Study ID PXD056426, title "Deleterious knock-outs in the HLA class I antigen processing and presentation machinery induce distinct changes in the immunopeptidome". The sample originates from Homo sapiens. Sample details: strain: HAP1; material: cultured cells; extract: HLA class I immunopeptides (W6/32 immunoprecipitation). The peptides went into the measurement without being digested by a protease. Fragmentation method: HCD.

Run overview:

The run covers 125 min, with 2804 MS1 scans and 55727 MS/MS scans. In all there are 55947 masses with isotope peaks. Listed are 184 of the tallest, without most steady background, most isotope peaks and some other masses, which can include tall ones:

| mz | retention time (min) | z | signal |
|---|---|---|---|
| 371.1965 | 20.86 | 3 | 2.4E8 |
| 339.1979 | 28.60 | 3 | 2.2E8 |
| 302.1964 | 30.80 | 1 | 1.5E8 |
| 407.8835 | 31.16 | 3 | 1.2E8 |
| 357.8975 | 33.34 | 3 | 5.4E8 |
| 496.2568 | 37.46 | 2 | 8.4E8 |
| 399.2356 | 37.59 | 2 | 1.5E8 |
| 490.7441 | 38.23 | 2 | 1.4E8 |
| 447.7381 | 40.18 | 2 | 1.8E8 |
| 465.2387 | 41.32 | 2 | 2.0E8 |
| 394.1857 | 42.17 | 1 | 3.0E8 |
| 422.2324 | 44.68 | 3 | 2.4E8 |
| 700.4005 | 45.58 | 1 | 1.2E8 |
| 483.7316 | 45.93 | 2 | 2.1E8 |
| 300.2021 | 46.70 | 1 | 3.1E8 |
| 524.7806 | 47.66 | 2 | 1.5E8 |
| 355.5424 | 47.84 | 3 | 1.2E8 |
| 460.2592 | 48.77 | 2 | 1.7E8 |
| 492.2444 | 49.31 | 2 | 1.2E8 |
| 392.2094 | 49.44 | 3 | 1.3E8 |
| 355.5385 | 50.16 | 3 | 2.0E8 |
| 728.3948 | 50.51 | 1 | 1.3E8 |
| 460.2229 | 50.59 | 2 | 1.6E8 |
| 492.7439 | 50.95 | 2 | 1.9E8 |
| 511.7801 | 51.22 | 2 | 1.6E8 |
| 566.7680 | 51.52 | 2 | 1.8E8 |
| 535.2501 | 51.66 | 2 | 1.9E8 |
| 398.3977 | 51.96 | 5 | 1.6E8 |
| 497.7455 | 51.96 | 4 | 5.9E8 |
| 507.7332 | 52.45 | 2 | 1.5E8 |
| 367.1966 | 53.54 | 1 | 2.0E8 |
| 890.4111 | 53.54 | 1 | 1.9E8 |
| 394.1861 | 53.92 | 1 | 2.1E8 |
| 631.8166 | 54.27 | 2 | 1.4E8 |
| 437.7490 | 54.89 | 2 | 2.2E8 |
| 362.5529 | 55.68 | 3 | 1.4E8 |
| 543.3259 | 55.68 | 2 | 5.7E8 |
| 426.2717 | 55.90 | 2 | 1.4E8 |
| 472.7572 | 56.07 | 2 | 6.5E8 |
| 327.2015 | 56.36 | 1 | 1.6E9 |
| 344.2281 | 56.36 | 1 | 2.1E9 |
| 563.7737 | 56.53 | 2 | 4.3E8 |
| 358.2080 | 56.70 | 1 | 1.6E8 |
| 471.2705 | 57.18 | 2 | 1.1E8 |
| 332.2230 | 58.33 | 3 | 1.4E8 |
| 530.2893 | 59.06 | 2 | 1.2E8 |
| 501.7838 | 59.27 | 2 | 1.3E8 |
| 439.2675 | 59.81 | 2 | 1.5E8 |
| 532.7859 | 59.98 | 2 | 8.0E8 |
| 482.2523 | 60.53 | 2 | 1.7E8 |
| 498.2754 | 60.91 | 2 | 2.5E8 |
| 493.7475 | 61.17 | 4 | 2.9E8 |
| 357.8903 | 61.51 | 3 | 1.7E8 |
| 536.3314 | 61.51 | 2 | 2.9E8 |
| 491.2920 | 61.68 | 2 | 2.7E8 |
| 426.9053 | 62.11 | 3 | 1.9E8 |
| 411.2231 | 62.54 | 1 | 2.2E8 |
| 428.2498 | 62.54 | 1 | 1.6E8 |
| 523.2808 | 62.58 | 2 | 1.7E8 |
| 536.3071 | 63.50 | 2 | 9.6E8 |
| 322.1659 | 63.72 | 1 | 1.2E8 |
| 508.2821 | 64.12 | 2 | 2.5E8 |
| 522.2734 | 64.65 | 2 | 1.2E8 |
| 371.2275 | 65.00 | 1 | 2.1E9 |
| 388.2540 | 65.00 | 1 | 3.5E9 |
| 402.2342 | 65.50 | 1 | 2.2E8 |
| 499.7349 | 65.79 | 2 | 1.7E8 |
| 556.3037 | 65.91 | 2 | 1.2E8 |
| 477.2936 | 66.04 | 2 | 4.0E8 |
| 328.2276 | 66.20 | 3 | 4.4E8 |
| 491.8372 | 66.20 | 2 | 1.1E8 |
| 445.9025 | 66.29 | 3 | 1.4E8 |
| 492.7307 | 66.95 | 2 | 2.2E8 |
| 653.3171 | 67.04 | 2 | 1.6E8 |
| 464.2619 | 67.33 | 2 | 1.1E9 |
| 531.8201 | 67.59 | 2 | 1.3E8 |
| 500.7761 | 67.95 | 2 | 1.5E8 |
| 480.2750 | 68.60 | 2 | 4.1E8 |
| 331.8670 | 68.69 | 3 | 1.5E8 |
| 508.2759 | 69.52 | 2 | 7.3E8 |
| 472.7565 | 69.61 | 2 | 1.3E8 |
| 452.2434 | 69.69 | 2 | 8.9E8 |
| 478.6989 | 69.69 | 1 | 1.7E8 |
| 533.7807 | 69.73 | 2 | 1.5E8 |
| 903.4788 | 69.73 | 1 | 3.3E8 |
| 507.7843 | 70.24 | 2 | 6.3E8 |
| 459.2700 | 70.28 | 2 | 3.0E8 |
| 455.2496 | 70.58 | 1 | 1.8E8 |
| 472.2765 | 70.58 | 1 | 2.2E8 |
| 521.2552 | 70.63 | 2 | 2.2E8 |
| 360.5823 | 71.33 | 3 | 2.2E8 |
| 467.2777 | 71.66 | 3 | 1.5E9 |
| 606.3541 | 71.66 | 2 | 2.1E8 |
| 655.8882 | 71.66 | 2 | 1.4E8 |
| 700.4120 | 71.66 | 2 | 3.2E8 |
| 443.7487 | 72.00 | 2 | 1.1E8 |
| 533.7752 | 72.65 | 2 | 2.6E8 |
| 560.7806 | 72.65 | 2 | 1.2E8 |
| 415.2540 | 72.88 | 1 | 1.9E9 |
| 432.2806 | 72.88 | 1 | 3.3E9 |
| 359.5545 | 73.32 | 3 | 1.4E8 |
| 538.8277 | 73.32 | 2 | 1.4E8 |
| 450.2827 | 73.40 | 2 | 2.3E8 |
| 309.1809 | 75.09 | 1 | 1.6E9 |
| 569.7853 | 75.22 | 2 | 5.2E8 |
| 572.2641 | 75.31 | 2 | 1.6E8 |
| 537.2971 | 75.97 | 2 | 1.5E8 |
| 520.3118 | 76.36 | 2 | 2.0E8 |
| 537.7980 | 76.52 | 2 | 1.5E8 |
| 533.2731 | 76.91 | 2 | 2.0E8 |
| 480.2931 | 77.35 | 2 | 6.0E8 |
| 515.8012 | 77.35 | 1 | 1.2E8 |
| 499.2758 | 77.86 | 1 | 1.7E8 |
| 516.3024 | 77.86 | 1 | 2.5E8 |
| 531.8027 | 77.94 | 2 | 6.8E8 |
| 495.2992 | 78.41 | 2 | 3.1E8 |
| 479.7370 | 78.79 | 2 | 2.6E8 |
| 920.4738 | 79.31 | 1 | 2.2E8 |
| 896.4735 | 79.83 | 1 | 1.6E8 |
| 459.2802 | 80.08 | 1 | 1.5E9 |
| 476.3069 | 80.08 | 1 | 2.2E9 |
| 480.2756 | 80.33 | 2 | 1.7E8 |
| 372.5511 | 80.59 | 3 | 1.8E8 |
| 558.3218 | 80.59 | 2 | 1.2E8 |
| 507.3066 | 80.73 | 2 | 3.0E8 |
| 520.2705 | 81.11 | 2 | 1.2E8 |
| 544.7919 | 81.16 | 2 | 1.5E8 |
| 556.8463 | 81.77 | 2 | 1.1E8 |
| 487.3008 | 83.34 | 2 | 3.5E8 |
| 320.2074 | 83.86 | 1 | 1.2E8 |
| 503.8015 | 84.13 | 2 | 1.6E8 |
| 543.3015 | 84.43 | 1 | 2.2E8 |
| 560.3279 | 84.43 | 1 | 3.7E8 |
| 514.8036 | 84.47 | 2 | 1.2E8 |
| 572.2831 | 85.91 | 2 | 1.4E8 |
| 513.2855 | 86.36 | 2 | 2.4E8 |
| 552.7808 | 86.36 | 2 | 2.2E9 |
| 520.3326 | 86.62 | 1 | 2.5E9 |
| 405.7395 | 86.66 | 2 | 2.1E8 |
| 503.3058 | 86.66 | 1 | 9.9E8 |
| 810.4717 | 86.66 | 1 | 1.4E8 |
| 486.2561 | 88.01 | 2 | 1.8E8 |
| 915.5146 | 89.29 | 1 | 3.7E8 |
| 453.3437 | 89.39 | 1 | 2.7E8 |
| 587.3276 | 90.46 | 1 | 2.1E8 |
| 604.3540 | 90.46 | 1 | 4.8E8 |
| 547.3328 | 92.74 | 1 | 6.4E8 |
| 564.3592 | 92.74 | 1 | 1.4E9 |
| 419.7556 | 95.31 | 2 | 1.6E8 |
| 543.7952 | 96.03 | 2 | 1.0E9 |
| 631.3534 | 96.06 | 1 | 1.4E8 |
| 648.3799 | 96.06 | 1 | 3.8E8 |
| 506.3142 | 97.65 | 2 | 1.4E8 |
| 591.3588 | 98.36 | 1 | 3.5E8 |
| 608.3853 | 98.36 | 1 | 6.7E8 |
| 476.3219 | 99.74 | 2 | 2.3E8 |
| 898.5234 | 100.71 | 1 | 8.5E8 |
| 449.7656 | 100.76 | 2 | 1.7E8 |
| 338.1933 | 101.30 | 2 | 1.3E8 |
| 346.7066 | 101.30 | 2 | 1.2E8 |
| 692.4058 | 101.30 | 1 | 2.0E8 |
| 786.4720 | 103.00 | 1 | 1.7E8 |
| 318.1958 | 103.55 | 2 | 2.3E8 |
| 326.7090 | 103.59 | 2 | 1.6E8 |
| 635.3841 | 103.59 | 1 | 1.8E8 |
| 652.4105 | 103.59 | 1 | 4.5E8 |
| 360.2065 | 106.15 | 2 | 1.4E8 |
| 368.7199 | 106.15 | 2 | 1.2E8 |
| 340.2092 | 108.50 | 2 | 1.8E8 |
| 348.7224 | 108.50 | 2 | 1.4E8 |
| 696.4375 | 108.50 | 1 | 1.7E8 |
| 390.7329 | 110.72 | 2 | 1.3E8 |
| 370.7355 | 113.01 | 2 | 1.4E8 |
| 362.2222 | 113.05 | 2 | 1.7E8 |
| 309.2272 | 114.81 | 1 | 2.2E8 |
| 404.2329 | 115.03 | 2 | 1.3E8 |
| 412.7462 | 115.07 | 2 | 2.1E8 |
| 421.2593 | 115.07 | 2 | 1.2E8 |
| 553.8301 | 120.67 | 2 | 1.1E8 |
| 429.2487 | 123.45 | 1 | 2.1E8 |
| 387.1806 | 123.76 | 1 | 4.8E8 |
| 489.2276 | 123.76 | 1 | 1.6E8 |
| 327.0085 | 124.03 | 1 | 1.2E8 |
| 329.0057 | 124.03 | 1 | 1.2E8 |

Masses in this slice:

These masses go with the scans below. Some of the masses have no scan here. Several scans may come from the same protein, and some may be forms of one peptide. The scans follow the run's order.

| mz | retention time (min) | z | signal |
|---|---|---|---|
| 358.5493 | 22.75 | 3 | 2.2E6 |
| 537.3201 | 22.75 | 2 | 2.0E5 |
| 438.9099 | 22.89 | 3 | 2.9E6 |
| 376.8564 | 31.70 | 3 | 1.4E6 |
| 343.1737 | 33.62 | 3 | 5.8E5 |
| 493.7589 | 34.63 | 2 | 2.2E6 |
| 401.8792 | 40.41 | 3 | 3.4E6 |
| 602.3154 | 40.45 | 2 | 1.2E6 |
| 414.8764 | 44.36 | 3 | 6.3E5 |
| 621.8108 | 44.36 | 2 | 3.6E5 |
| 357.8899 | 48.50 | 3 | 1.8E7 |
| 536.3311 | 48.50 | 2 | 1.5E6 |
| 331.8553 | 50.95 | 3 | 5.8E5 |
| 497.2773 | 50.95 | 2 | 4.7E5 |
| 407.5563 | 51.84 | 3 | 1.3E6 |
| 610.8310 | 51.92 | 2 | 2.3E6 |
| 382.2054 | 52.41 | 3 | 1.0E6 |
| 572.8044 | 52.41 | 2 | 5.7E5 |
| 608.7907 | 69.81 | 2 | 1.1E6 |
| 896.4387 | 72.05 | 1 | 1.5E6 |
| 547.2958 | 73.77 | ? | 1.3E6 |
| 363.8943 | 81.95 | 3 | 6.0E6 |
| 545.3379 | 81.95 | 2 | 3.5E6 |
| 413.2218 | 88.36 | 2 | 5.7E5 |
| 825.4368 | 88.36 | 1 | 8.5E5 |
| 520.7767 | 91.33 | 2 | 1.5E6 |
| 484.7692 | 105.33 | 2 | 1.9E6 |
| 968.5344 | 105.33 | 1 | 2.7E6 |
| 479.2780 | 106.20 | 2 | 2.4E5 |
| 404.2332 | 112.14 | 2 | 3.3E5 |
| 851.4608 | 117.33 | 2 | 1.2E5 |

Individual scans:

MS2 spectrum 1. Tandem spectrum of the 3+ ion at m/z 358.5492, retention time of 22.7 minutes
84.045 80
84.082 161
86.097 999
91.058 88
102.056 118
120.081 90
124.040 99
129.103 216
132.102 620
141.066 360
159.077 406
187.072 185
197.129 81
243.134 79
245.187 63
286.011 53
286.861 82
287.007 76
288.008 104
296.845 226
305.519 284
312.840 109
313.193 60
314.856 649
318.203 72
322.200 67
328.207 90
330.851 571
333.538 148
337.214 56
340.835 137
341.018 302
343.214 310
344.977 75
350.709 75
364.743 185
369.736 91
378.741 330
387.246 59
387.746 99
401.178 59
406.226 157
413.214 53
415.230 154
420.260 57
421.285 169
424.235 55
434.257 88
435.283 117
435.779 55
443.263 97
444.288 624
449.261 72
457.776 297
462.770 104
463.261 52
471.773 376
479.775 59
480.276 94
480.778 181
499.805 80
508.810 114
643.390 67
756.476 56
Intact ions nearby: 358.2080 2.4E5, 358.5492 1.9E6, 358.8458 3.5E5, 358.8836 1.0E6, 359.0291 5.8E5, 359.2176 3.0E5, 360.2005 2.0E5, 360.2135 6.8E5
Rank 1: GETRKKELL 0.99
From: N-acetylglucosaminyl-phosphatidylinositol de-N-acetylase (PIGL, Q9Y2B2)
Fragment matches:
immonium L/I 86.097
y7^2 444.288
y1 132.102
a2 159.077
b8^2 471.773
b2 187.072
immonium K-NH3 84.082
b7-H2O^2 406.226
b7^2 415.230
immonium E 102.056
y7-H2O^2 435.283
y8^2 508.810
b8-H2O^2 462.770
y8-H2O^2 499.805
immonium E-H2O 84.045
b6^2 350.709
y2 245.187
y7-NH3^2 435.779
b8-NH3^2 463.261

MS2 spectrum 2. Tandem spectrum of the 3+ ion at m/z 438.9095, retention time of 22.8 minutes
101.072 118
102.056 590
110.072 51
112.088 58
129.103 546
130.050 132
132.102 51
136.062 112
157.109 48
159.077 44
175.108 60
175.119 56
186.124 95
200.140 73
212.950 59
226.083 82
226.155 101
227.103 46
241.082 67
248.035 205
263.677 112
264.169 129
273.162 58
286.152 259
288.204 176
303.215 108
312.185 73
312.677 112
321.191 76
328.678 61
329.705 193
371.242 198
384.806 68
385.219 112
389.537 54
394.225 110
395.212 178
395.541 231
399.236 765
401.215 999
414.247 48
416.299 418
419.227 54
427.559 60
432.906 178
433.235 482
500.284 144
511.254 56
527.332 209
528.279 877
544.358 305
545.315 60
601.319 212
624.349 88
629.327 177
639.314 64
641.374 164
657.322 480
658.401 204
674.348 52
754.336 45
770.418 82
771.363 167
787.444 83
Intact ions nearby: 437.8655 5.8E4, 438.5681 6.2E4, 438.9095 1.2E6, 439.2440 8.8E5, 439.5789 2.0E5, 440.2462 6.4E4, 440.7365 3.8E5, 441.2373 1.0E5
Rank 1: REIEENQKRI 0.99
From: Structural maintenance of chromosomes protein 1A (SMC1A, Q14683)
Fragment matches:
b4 528.279
b3 399.236
immonium E 102.056
p-NH3^3 433.235
b5 657.322
y3 416.299
y4 544.358
b2 286.152
y4-NH3 527.332
y5 658.401
a3 371.242
y5^2 329.705
p-H2O^3 432.906
a5 629.327
y2 288.204
b6 771.363
y5-NH3 641.374
a4 500.284
y4-NH3^2 264.169
immonium Q 101.072
y6-H2O^2 385.219
y6^2 394.225
y6 787.444
y6-NH3 770.418
y5-NH3^2 321.191
y3-NH3^2 200.140
b5-H2O 639.314
immonium R-NH3 112.088
b4-NH3 511.254
y1 132.102
b6-NH3 754.336

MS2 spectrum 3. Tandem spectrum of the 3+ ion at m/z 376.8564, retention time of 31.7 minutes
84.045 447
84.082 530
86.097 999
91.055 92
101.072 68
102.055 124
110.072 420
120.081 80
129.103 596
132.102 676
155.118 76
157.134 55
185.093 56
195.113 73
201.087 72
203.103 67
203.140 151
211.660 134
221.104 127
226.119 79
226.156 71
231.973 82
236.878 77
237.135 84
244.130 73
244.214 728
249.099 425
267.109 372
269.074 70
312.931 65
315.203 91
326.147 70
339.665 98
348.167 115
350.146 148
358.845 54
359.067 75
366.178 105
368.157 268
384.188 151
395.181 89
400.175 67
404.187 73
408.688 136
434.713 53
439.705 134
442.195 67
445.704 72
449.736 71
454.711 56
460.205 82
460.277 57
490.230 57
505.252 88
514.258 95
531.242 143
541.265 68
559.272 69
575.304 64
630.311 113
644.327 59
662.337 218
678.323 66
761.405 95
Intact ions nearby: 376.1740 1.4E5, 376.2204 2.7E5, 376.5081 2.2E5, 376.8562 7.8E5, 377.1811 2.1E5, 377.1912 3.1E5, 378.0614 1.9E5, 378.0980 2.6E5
Rank 1: TEHVSDKEAL 0.99
From: Integral membrane protein 2C (ITM2C, Q9NQX7)
Fragment matches:
immonium L/I 86.097
y1 132.102
immonium K-NH3 84.082
immonium E-H2O 84.045
immonium H 110.072
b3 368.157
y6 662.337
y2 203.140
b3-H2O 350.146
immonium E 102.055
int(EHV-H2O) 348.167
int(EHV) 366.178
y9^2 514.258
y7 761.405
y9-H2O^2 505.252
int(SDKE) 460.205
y8^2 449.736
a2 203.103
y5 575.304
y6-H2O 644.327
y4 460.277
b9-H2O^2 490.230
b8-H2O^2 454.711

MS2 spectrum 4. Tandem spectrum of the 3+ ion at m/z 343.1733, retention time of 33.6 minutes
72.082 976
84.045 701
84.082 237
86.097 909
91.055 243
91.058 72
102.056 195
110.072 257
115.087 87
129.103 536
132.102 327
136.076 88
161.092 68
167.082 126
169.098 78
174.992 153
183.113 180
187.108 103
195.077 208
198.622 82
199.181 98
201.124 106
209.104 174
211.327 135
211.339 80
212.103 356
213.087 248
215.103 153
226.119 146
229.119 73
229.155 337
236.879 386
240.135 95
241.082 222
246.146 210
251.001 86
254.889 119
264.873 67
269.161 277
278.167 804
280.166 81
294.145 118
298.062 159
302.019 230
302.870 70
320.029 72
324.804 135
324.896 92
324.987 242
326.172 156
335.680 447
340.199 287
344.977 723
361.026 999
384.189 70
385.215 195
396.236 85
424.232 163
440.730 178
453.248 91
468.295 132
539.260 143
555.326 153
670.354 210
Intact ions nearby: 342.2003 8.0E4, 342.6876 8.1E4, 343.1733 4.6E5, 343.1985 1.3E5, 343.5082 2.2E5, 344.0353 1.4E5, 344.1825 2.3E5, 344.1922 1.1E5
Rank 1: EEVDSKAHL 0.99
From: Zinc finger protein 579 (ZNF579, Q8NAF0)
Fragment matches:
immonium V 72.082
immonium L/I 86.097
y5^2 278.167
immonium E-H2O 84.045
y6^2 335.680
y1 132.102
y3 340.199
y2 269.161
immonium H 110.072
immonium K-NH3 84.082
b2-H2O 241.082
y6 670.354
y7^2 385.215
a1 102.056
y8-H2O^2 440.730
int(SKAH) 424.232
y5 555.326
y4 468.295

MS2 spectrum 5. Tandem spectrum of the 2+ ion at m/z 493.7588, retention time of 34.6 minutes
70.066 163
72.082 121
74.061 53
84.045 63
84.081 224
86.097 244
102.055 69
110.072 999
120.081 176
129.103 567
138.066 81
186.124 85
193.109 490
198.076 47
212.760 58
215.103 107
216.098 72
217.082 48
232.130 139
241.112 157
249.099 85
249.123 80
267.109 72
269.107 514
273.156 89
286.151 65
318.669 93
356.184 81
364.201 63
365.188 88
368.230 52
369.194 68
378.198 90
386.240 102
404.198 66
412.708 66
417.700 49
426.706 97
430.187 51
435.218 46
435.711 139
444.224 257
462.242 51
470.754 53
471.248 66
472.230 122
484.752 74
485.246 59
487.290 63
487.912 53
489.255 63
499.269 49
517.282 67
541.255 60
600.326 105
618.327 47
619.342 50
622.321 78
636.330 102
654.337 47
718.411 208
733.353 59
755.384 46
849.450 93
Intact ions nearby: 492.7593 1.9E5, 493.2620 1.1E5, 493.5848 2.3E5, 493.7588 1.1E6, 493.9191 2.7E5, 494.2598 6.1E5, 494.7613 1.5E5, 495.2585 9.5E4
Rank 1: HMSGKLTNV 0.99
From: Proline-rich protein 11 (PRR11, Q96HE9)
Fragment matches:
immonium H 110.072
b2 269.107
immonium L/I 86.097
immonium K-NH3 84.081
y7 718.411
a2 241.112
y2 232.130
immonium V 72.082
y2-NH3 215.103
int(SGKL) 386.240
b6-H2O 636.330
b8-NH3^2 426.706
b6-H2O^2 318.669
y8 849.450
b7^2 378.198
int(SGK) 273.156
int(GK) 186.124
p-H2O^2 484.752
int(TN) 216.098
b7-H2O^2 369.194
int(MSGK) 404.198
b5 541.255
p-NH3^2 485.246
immonium T 74.061
b6 654.337
b4-H2O^2 198.076
b7 755.384
b8^2 435.218

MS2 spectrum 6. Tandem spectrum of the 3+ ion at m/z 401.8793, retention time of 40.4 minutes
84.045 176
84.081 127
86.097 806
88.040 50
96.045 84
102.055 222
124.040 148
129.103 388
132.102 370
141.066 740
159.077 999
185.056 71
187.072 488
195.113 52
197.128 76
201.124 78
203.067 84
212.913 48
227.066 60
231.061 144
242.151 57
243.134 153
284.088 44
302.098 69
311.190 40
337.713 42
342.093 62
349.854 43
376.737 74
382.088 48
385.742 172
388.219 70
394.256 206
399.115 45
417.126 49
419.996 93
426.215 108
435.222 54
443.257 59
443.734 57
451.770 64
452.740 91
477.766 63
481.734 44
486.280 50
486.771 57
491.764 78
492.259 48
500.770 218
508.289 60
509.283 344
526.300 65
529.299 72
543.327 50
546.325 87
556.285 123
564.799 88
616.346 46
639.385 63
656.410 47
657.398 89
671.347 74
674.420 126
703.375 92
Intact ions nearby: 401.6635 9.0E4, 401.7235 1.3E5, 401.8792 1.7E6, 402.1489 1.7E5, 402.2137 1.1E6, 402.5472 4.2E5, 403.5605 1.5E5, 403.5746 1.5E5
Rank 1: GEDDLKKGTQL 0.99
From: COP9 signalosome complex subunit 2 (COPS2, P61201)
Fragment matches:
a2 159.077
immonium L/I 86.097
b2 187.072
y1 132.102
y9^2 509.283
immonium E 102.055
y9-NH3^2 500.770
y7^2 394.256
immonium E-H2O 84.045
y7-NH3^2 385.742
y2-NH3 243.134
int(DD) 231.061
immonium K-NH3 84.081
y6 674.420
y6-NH3 657.398
y10-H2O^2 564.799
y5 546.325
int(DD-CO) 203.067
y5-NH3 529.299
b3 302.098
y8^2 451.770
y8-NH3^2 443.257
y2-H2O 242.151
immonium D 88.040
b4 417.126
y6-H2O 656.410
b4-H2O 399.115
b3-H2O 284.088
y6^2 337.713

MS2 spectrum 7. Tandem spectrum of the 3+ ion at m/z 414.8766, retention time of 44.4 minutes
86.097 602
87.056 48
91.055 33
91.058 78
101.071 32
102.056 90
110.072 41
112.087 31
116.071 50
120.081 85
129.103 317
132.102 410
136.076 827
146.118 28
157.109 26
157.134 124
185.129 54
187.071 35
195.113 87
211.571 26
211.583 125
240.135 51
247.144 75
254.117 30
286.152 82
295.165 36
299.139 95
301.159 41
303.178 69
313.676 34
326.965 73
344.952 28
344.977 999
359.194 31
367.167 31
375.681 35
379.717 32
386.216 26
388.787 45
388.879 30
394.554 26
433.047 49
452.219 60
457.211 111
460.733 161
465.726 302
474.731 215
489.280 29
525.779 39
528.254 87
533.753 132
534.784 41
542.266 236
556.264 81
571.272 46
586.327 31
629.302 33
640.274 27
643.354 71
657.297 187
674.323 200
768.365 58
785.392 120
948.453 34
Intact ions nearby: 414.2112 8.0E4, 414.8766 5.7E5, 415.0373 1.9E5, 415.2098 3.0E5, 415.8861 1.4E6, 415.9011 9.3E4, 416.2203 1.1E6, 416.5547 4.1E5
Rank 1: REQNEKYYL 0.99
From: Paired amphipathic helix protein Sin3a (SIN3A, Q96ST3)
Fragment matches:
immonium Y 136.076
immonium L/I 86.097
y1 132.102
b7-H2O^2 465.726
b7^2 474.731
b5 657.297
b6 785.392
immonium E 102.056
b4 528.254
b2 286.152
b8^2 556.264
b6-NH3 768.365
immonium N 87.056
y2 295.165
b7 948.453
a5 629.302
immonium Q 101.071
y4 586.327
immonium R-NH3 112.087
b5-NH3 640.274
a3 386.216

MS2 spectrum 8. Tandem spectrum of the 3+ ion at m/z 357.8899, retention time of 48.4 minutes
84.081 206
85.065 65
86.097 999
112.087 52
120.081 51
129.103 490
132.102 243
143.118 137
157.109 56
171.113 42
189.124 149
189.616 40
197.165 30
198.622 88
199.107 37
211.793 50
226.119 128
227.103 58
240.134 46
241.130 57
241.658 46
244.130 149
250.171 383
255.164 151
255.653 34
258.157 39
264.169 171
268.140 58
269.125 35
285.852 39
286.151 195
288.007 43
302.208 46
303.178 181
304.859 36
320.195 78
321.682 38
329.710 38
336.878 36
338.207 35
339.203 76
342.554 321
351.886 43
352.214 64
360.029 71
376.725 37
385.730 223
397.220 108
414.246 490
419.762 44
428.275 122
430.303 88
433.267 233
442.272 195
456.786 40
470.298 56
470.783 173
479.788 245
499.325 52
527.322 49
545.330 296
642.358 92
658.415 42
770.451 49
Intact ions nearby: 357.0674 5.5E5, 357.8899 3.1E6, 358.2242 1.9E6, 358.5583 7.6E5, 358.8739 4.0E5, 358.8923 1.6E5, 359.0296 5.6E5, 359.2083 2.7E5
Rank 1: REKLDKIGL 0.99
From: Transcription factor AP-2 gamma (TFAP2C, Q92754) (or a close relative)
Fragment matches:
immonium L/I 86.097
b3 414.246
y5 545.330
y1 132.102
b7-H2O^2 433.267
b6^2 385.730
immonium K-NH3 84.081
b2 286.151
b7^2 442.272
b8^2 470.783
b4^2 264.169
b4-H2O^2 255.164
y2 189.124
int(DK) 244.130
b3-NH3 397.220
b5 642.358
y4 430.303
b3-H2O^2 198.622
p-NH3^3 352.214
b2-H2O 268.140
int(LDKI) 470.298
immonium R-NH3 112.087
b6 770.451
y3 302.208
p-H2O^3 351.886
y2-H2O 171.113
y6 658.415
a2 258.157
y6^2 329.710
b5^2 321.682
b6-H2O^2 376.725
b2-NH3 269.125
b4-NH3^2 255.653

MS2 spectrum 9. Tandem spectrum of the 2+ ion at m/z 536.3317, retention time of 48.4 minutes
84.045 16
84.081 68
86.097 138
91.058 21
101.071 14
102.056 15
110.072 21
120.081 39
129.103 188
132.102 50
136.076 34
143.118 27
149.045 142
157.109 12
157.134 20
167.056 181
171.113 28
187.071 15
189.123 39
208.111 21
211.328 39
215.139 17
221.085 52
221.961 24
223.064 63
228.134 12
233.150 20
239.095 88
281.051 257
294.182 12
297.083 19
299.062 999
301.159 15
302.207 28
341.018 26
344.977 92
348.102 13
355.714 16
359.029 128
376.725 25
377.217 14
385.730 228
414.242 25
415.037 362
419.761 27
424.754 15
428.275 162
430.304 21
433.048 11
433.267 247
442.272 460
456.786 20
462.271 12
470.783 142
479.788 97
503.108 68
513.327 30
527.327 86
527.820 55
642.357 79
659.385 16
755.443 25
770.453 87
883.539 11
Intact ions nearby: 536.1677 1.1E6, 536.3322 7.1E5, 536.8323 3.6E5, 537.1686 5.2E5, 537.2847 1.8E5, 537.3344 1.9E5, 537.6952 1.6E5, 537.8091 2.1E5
The same neutral mass as scan 8, at another charge and at about the same time. The peaks in common include that scan's b6, b6^2, b7^2, b8^2, y1, y2, y3 and y4.
Rank 1: REKLDKIGL 0.90 / KRLDEKLGI 0.05
Different peptides fit this precursor.
From: Transcription factor AP-2 gamma (TFAP2C, Q92754) (or a close relative)
Fragment matches under the best match:
b7^2 442.272
b7-H2O^2 433.267
b6^2 385.730
b8^2 470.783
immonium L/I 86.097
b6 770.453
b4 527.327
b5 642.357
immonium K-NH3 84.081
p-NH3^2 527.820
y1 132.102
y2 189.123
y2-H2O 171.113
y3 302.207
b6-H2O^2 376.725
b3 414.242
y4 430.304
immonium E-H2O 84.045
immonium E 102.056
b6-NH3^2 377.217
b8-NH3^2 462.271
b7 883.539

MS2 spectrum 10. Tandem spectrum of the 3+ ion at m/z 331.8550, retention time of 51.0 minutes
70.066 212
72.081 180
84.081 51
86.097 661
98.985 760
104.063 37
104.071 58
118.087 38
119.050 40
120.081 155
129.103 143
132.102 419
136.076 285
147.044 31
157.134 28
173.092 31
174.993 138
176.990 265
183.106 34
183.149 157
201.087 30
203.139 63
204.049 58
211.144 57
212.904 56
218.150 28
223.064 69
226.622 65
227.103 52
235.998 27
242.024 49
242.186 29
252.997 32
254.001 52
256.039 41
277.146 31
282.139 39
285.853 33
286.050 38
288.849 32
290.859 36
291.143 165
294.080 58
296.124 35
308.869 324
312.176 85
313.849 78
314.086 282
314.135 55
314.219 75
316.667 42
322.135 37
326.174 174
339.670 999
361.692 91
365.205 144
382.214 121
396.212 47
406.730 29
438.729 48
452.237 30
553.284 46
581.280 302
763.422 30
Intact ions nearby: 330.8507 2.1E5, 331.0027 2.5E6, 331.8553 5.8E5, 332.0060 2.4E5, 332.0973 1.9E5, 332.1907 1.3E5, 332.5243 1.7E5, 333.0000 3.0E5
Rank 1: RAHSEPLAL 0.99
From: DDB1- and CUL4-associated factor 15 (DCAF15, Q66K64)
Fragment matches:
b6^2 339.670
immonium L/I 86.097
y1 132.102
b5 581.280
immonium P 70.066
b5^2 291.143
int(PL-CO) 183.149
b3 365.205
b4^2 226.622
y2 203.139
int(PL) 211.144
int(SEP) 314.135
int(EP) 227.103
b7^2 396.212
a5 553.284
b5-H2O^2 282.139
int(SEP-H2O) 296.124
b3^2 183.106
b4 452.237

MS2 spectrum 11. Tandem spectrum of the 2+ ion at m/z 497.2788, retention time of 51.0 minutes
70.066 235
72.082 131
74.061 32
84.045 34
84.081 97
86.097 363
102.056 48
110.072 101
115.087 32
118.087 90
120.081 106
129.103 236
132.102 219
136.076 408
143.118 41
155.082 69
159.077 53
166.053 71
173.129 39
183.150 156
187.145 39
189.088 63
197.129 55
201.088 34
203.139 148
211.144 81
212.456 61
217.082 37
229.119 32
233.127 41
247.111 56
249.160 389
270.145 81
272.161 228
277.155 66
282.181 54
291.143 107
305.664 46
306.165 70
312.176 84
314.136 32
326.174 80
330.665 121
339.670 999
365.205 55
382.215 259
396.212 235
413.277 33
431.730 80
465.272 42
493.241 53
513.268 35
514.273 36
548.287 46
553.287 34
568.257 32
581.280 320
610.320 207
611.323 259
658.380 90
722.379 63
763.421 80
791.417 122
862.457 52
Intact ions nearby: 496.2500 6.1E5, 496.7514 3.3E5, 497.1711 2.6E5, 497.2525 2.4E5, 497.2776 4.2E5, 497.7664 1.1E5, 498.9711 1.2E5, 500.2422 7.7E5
The same neutral mass as scan 10, in a different charge state and at about the same time. Recurring here: scan 10's b3, b5, b5^2, b6^2, b7^2, y1 and y2.
Rank 1: RAHSEPLAL 0.98
From: DDB1- and CUL4-associated factor 15 (DCAF15, Q66K64)
Fragment matches:
b6^2 339.670
immonium L/I 86.097
b5 581.280
immonium P 70.066
b7^2 396.212
y1 132.102
int(PL-CO) 183.150
y2 203.139
b7 791.417
b6-H2O^2 330.665
b5^2 291.143
immonium H 110.072
int(PL) 211.144
a7 763.421
b8^2 431.730
int(SE-CO) 189.088
b3 365.205
int(PLA) 282.181
b8 862.457
immonium E 102.056
int(SE) 217.082
immonium E-H2O 84.045
a5 553.287
y4 413.277
int(SEP) 314.136

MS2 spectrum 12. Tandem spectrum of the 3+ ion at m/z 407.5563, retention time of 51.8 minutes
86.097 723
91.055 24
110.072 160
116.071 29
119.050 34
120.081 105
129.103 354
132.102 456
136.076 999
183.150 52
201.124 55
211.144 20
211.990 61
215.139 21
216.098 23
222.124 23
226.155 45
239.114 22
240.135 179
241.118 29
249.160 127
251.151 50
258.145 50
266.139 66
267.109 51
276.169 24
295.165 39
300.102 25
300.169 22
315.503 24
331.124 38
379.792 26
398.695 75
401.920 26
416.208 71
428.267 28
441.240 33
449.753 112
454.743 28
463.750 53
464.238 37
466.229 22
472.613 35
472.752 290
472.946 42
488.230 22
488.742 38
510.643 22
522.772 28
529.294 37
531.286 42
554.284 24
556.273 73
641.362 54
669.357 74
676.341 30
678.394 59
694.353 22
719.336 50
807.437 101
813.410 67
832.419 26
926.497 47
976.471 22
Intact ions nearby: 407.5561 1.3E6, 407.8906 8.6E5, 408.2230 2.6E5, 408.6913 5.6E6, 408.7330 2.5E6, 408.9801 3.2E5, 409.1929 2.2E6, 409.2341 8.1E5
Rank 1: KEPKSQDIYL 0.90
From: Large ribosomal subunit protein eL18 (RPL18, Q07020)
Fragment matches:
immonium Y 136.076
immonium L/I 86.097
y1 132.102
b2-H2O 240.135
b7-NH3^2 398.695
int(PKSQDI) 669.357
int(PKSQD) 556.273
b7 813.410
b8^2 463.750
b2 258.145
b8 926.497
int(PK) 226.155
y2 295.165
int(SQD) 331.124
b2-NH3 241.118
b8-H2O^2 454.743
int(SQ) 216.098

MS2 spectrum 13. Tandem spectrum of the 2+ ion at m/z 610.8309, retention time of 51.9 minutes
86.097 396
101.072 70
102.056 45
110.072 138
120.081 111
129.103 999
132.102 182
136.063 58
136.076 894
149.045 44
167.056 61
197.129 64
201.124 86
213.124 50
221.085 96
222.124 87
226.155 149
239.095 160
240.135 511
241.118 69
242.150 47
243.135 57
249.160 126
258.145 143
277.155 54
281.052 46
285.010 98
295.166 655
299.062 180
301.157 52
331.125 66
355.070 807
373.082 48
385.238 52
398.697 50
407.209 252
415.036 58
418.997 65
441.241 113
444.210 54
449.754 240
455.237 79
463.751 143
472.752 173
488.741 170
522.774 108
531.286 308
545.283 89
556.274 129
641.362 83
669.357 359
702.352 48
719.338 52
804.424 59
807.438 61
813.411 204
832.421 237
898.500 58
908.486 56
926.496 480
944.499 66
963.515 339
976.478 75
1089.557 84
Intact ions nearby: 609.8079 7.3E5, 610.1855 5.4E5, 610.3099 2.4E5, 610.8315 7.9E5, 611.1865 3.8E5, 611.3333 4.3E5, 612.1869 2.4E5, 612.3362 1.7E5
Same neutral mass as scan 12, in a different charge state and at about the same time. Recurring here: scan 12's b2, b7, b8, b8^2, y1 and y2.
Rank 1: KEPKSQDIYL 0.90
From: Large ribosomal subunit protein eL18 (RPL18, Q07020)
Fragment matches:
immonium Y 136.076
y2 295.166
b2-H2O 240.135
b8 926.496
immonium L/I 86.097
int(PKSQDI) 669.357
y8 963.515
b7^2 407.209
b7 813.411
y1 132.102
int(PK) 226.155
b2 258.145
b8^2 463.751
int(PKSQD) 556.274
b9^2 545.283
b9 1089.557
b8-NH3^2 455.237
immonium Q 101.072
b2-NH3 241.118
int(SQD) 331.125
a8 898.500
b8-H2O 908.486
b5-NH3^2 277.155
int(SQDI) 444.210
b7-NH3^2 398.697
immonium E 102.056

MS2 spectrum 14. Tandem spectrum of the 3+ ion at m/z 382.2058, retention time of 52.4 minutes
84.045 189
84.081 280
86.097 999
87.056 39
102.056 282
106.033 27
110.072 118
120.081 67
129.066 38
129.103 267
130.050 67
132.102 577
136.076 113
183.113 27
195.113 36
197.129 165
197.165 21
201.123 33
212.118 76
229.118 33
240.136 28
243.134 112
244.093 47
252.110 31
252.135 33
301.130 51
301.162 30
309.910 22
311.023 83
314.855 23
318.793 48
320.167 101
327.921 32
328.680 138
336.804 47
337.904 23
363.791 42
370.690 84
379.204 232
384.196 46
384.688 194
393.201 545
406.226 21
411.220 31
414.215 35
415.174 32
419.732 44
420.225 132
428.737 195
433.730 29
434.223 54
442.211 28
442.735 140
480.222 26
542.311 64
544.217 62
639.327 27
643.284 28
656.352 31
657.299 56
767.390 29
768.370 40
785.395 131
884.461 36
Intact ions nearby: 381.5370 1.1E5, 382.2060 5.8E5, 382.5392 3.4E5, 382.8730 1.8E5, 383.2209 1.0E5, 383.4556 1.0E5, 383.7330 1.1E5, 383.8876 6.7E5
Rank 1: KLYHNEVEI 0.99
From: Structural maintenance of chromosomes protein 1A (SMC1A, Q14683)
Fragment matches:
immonium L/I 86.097
y1 132.102
b6^2 393.201
immonium E 102.056
immonium K-NH3 84.081
b6-NH3^2 384.688
immonium E-H2O 84.045
b7^2 442.735
b5^2 328.680
b6 785.395
immonium H 110.072
immonium Y 136.076
y2-H2O 243.134
b5-NH3^2 320.167
b4 542.311
int(YHNE) 544.217
b7-NH3^2 434.223
int(YH) 301.130
int(NE) 244.093
b6-H2O^2 384.196
b6-NH3 768.370
immonium N 87.056
b7 884.461
int(LYH) 414.215
int(EV) 229.118
int(EV-CO) 201.123
int(YHN) 415.174
b5 656.352
int(HN) 252.110
b6-H2O 767.390
b7-H2O^2 433.730
b5-NH3 639.327
int(HNEV) 480.222

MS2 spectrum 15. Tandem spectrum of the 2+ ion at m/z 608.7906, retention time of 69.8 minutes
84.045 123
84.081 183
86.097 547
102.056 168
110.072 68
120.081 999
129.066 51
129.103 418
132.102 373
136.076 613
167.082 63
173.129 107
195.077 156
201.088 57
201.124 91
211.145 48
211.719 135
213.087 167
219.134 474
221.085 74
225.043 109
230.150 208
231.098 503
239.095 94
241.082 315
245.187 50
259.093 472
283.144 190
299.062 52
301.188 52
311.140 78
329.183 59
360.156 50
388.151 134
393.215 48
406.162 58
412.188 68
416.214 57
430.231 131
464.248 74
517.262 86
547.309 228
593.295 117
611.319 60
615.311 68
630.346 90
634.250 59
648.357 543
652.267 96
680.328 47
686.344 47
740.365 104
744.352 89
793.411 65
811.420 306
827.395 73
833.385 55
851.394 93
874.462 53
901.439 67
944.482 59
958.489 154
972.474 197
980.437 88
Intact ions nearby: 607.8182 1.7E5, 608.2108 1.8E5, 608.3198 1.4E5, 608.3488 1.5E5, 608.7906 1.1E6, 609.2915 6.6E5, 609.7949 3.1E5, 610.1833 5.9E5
Rank 1: EEFYTKAESL 0.99
From: Structural maintenance of chromosomes protein 1A (SMC1A, Q14683)
Fragment matches:
immonium F 120.081
immonium Y 136.076
immonium L/I 86.097
y6 648.357
a2 231.098
y2 219.134
b2 259.093
y1 132.102
b2-H2O 241.082
y7 811.420
y5 547.309
int(TK) 230.150
int(FY-CO) 283.144
immonium K-NH3 84.081
a1 102.056
y8 958.489
b3-H2O 388.151
int(TKAE) 430.231
immonium E-H2O 84.045
b5-H2O 652.267
b7-H2O 851.394
y2-H2O 201.124
y6-H2O 630.346
b8-H2O 980.437
int(FY) 311.140
int(YTKA) 464.248
int(FYT) 412.188
y7-H2O 793.411
int(KAE) 329.183
b3 406.162
int(AE) 201.088
int(KAES) 416.214
int(TKA) 301.188
int(YTK) 393.215

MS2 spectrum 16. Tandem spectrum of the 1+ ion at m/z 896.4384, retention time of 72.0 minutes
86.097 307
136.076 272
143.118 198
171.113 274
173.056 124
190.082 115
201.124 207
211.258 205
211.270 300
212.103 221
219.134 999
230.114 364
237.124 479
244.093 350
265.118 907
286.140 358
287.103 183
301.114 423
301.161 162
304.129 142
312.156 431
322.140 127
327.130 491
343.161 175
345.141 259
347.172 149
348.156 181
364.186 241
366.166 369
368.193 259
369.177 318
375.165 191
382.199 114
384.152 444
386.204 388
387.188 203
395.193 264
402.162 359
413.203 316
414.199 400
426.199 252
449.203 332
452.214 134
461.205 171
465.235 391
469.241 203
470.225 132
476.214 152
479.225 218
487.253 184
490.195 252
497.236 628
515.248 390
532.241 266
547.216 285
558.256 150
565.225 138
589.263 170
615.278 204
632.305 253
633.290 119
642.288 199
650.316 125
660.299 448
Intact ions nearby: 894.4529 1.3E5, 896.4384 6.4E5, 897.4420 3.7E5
Rank 1: GLDGATYTV 0.70 / GADGITYLS 0.30
Different peptides fit this precursor.
From: Semaphorin-4C (SEMA4C, Q9C0C4), if the peptide is right
Fragment matches under the best match:
y2 219.134
b6-H2O 497.236
b7-H2O 660.299
b5 414.199
y4-H2O 465.235
b6 515.248
a5 386.204
int(TYT) 366.166
int(GAT) 230.114
b3 286.140
int(DGA) 244.093
immonium L/I 86.097
b2 171.113
immonium Y 136.076
int(DGAT) 345.141
y3-H2O 364.186
int(GAT-H2O) 212.103
y2-H2O 201.124
a2 143.118
a6 487.253
int(TYT-H2O) 348.156
b4 343.161
y3 382.199

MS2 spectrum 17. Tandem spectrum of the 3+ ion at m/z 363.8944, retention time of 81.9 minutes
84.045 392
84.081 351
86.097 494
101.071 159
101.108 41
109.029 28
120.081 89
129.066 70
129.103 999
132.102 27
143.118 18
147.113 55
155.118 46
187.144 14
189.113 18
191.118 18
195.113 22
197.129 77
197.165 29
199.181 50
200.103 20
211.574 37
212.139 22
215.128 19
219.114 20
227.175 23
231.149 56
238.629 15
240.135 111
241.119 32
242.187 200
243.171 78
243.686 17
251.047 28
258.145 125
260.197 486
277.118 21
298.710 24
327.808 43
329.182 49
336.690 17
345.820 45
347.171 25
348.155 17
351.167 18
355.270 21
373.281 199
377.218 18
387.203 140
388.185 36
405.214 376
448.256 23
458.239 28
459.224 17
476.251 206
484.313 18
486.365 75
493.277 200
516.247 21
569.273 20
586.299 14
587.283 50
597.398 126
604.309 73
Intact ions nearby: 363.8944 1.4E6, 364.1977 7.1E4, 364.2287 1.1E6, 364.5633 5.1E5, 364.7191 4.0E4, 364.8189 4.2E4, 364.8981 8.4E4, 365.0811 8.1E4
Rank 1: KEFAQIIKI 0.99
From: Fumarate hydratase, mitochondrial (FH, P07954)
Fragment matches:
immonium L/I 86.097
y2 260.197
immonium E-H2O 84.045
b3 405.214
immonium K-NH3 84.081
b4 476.251
y2-H2O 242.187
y3 373.281
immonium Q 101.071
b3-H2O 387.203
y5-NH3 597.398
b2 258.145
b2-H2O 240.135
immonium F 120.081
y2-NH3 243.171
y4 486.365
b5 604.309
int(II-CO) 199.181
b5-NH3 587.283
a1 101.108
b3-NH3 388.185
b2-NH3 241.119
b4-H2O 458.239
y1 132.102
int(FAQ) 347.171
a4 448.256
int(II) 227.175
y3-H2O 355.270
int(EF) 277.118
int(FA) 219.114
int(AQ) 200.103
a3 377.218
int(FA-CO) 191.118
int(EFA) 348.155
b4-NH3 459.224
y4^2 243.686
b4^2 238.629
y3^2 187.144
b5-H2O 586.299

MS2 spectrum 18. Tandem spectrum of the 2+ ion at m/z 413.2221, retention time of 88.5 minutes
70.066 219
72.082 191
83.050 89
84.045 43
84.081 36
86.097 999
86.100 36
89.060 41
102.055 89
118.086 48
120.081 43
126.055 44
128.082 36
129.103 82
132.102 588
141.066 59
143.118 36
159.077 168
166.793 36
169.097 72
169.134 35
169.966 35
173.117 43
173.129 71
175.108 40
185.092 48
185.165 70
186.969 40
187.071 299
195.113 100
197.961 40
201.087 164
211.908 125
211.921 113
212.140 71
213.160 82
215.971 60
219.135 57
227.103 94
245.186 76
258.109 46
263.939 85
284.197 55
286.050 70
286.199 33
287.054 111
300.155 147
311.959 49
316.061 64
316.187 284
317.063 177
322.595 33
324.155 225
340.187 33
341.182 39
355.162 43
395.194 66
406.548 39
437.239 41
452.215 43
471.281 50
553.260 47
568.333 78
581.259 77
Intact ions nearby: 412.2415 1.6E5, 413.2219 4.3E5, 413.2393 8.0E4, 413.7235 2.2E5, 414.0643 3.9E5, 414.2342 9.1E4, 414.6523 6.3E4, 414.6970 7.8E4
Rank 1: GEAPPELL 0.95
From: Tapasin (TAPBP, O15533)
Fragment matches:
immonium L/I 86.097
y1 132.102
b2 187.071
int(PPE) 324.155
immonium P 70.066
a2 159.077
int(EA) 201.087
int(PP) 195.113
int(PE) 227.103
immonium E 102.055
y5 568.333
b6 581.259
y2 245.186
int(AP) 169.097
int(EAPP) 395.194
y4 471.281
a6 553.260
b3 258.109
immonium E-H2O 84.045
b4 355.162
b5 452.215
int(PPEL) 437.239
int(PEL) 340.187

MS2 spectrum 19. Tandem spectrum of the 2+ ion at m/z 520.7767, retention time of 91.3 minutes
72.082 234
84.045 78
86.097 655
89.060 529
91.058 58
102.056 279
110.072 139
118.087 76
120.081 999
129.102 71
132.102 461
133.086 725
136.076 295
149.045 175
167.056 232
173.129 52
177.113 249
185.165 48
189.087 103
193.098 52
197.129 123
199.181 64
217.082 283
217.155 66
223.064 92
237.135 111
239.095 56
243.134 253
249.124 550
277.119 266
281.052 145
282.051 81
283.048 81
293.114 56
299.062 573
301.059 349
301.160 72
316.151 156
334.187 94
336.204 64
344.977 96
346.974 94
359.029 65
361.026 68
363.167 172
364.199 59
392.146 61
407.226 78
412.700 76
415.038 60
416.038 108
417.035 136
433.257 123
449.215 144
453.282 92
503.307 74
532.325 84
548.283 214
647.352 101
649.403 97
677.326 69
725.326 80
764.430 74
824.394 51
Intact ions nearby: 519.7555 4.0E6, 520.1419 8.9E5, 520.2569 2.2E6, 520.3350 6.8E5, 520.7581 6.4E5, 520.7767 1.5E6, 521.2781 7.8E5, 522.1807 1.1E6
Rank 1: FEDPVHVVV 0.99
From: Protein transport protein Sec61 subunit alpha isoform 2 (SEC61A2, Q9H9S3)
Fragment matches:
immonium F 120.081
a2 249.124
immonium E 102.056
b2 277.119
immonium V 72.082
b6^2 363.167
int(DPVH) 449.215
immonium H 110.072
int(PVHV) 433.257
y6 649.403
int(PVH) 334.187
y4 453.282
int(PVHVV) 532.325
b6 725.326
immonium E-H2O 84.045
y1 118.087
b7^2 412.700
y7 764.430
y2 217.155
int(VHV) 336.204
b3 392.146
b7 824.394

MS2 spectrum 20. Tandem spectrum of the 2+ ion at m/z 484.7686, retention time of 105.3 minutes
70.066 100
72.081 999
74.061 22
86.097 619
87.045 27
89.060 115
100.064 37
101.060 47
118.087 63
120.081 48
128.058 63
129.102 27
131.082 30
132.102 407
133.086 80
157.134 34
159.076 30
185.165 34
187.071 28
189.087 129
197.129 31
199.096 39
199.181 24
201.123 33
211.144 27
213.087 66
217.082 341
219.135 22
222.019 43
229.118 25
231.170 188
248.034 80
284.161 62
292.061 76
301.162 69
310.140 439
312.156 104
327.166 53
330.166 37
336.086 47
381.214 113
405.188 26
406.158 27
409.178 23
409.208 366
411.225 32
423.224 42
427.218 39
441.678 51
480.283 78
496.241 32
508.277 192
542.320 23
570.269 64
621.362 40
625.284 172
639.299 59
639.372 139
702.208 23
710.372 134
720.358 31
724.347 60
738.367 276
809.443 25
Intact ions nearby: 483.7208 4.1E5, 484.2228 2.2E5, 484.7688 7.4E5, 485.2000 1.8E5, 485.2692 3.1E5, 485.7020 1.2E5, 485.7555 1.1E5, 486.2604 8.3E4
Rank 1: SEIPPDVVL 0.90
From: Endoplasmic reticulum metallopeptidase 1 (ERMP1, Q7Z2K6)
Fragment matches:
immonium V 72.081
immonium L/I 86.097
int(PPD) 310.140
y1 132.102
b4-H2O 409.208
b2 217.082
b7 738.367
int(PPDVV) 508.277
y2 231.170
y6 639.372
a7 710.372
a2 189.087
b3-H2O 312.156
immonium P 70.066
int(PD) 213.087
b6 639.299
int(IPPD) 423.224
y6-H2O 621.362
b4 427.218
b3 330.166
int(PDVV) 411.225
b7-H2O 720.358
int(IP) 211.144
y5 542.320

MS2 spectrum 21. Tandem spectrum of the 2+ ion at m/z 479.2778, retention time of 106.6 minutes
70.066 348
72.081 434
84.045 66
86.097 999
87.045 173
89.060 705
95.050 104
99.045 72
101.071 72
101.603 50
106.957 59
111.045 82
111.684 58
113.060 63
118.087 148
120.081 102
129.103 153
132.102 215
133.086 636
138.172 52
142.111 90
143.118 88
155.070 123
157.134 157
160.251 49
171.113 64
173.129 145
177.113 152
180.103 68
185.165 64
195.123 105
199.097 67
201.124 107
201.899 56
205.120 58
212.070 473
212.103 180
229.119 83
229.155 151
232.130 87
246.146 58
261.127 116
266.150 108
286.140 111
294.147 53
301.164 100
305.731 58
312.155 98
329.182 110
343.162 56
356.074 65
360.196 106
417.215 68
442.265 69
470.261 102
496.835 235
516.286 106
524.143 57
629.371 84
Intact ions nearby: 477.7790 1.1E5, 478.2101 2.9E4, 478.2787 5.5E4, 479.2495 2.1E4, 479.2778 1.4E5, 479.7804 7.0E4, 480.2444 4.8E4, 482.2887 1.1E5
Rank 1: unidentified

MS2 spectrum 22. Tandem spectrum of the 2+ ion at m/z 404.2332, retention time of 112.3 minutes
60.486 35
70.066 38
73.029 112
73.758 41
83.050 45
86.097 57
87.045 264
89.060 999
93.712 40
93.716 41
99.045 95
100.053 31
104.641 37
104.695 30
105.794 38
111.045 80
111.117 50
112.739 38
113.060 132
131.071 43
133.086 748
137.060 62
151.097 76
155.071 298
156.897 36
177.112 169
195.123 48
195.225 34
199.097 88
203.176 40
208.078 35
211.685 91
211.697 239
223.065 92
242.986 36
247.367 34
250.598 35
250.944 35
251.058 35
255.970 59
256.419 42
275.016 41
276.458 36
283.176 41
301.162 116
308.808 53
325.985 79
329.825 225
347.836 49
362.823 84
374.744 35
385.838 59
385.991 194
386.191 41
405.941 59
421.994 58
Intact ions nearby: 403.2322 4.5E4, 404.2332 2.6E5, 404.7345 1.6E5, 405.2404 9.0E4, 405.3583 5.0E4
Rank 1: no reliable match

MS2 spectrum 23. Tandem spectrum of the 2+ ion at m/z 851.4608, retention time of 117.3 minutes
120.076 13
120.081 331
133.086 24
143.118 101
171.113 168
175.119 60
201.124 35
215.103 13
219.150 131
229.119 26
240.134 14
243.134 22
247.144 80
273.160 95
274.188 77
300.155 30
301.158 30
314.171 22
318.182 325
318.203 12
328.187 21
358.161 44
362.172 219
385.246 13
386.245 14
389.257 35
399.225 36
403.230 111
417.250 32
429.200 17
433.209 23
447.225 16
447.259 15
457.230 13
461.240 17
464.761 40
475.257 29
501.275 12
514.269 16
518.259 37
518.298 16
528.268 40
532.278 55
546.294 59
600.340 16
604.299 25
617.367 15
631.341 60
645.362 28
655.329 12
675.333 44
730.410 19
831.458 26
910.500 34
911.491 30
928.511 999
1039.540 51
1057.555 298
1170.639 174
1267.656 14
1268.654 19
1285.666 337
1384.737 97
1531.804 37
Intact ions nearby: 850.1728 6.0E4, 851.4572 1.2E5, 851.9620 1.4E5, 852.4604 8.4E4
Rank 1: unknown

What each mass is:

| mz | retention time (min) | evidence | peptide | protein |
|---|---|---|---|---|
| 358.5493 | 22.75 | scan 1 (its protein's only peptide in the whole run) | GETRKKELL | PIGL (rests on one peptide) |
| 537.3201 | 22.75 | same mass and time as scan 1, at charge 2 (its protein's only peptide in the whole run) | GETRKKELL | PIGL (rests on one peptide) |
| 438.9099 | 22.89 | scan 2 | REIEENQKRI | SMC1A |
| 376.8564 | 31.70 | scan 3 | TEHVSDKEAL | ITM2C |
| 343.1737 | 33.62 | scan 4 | EEVDSKAHL | ZNF579 |
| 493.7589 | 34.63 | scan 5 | HMSGKLTNV | PRR11 |
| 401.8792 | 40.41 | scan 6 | GEDDLKKGTQL | COPS2 |
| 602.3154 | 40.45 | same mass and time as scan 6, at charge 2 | GEDDLKKGTQL | COPS2 |
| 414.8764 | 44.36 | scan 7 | REQNEKYYL | SIN3A |
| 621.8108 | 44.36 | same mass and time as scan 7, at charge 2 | REQNEKYYL | SIN3A |
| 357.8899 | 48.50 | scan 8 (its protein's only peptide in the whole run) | REKLDKIGL | TFAP2C (or a close relative) (rests on one peptide) |
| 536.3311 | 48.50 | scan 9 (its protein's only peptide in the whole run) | REKLDKIGL | TFAP2C (or a close relative) (rests on one peptide) |
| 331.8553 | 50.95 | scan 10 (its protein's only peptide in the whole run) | RAHSEPLAL | DCAF15 (rests on one peptide) |
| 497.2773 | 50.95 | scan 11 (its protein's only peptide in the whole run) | RAHSEPLAL | DCAF15 (rests on one peptide) |
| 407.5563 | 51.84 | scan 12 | KEPKSQDIYL | RPL18 |
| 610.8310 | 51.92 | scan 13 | KEPKSQDIYL | RPL18 |
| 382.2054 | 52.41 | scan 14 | KLYHNEVEI | SMC1A |
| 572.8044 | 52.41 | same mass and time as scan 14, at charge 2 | KLYHNEVEI | SMC1A |
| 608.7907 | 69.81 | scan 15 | EEFYTKAESL | SMC1A |
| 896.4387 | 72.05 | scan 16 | GLDGATYTV (uncertain) | SEMA4C, if the peptide is right |
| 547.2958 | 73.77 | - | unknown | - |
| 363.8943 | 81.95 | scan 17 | KEFAQIIKI | FH |
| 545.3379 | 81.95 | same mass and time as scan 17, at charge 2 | KEFAQIIKI | FH |
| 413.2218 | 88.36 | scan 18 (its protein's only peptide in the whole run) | GEAPPELL | TAPBP (rests on one peptide) |
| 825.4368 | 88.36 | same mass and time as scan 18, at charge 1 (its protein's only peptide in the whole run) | GEAPPELL | TAPBP (rests on one peptide) |
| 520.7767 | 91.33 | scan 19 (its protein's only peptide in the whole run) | FEDPVHVVV | SEC61A2 (rests on one peptide) |
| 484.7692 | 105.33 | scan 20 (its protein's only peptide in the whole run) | SEIPPDVVL | ERMP1 (rests on one peptide) |
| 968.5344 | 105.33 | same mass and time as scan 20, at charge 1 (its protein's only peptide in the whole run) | SEIPPDVVL | ERMP1 (rests on one peptide) |
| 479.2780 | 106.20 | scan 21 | unknown | - |
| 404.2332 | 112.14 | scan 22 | unknown | - |
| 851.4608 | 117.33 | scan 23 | unknown | - |

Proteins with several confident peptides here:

- Scans 2, 14 and 15: 3 peptides of Structural maintenance of chromosomes protein 1A (SMC1A, Q14683). These scans cover residues 227-235, 426-435 and 1191-1200 of its 1233 residues.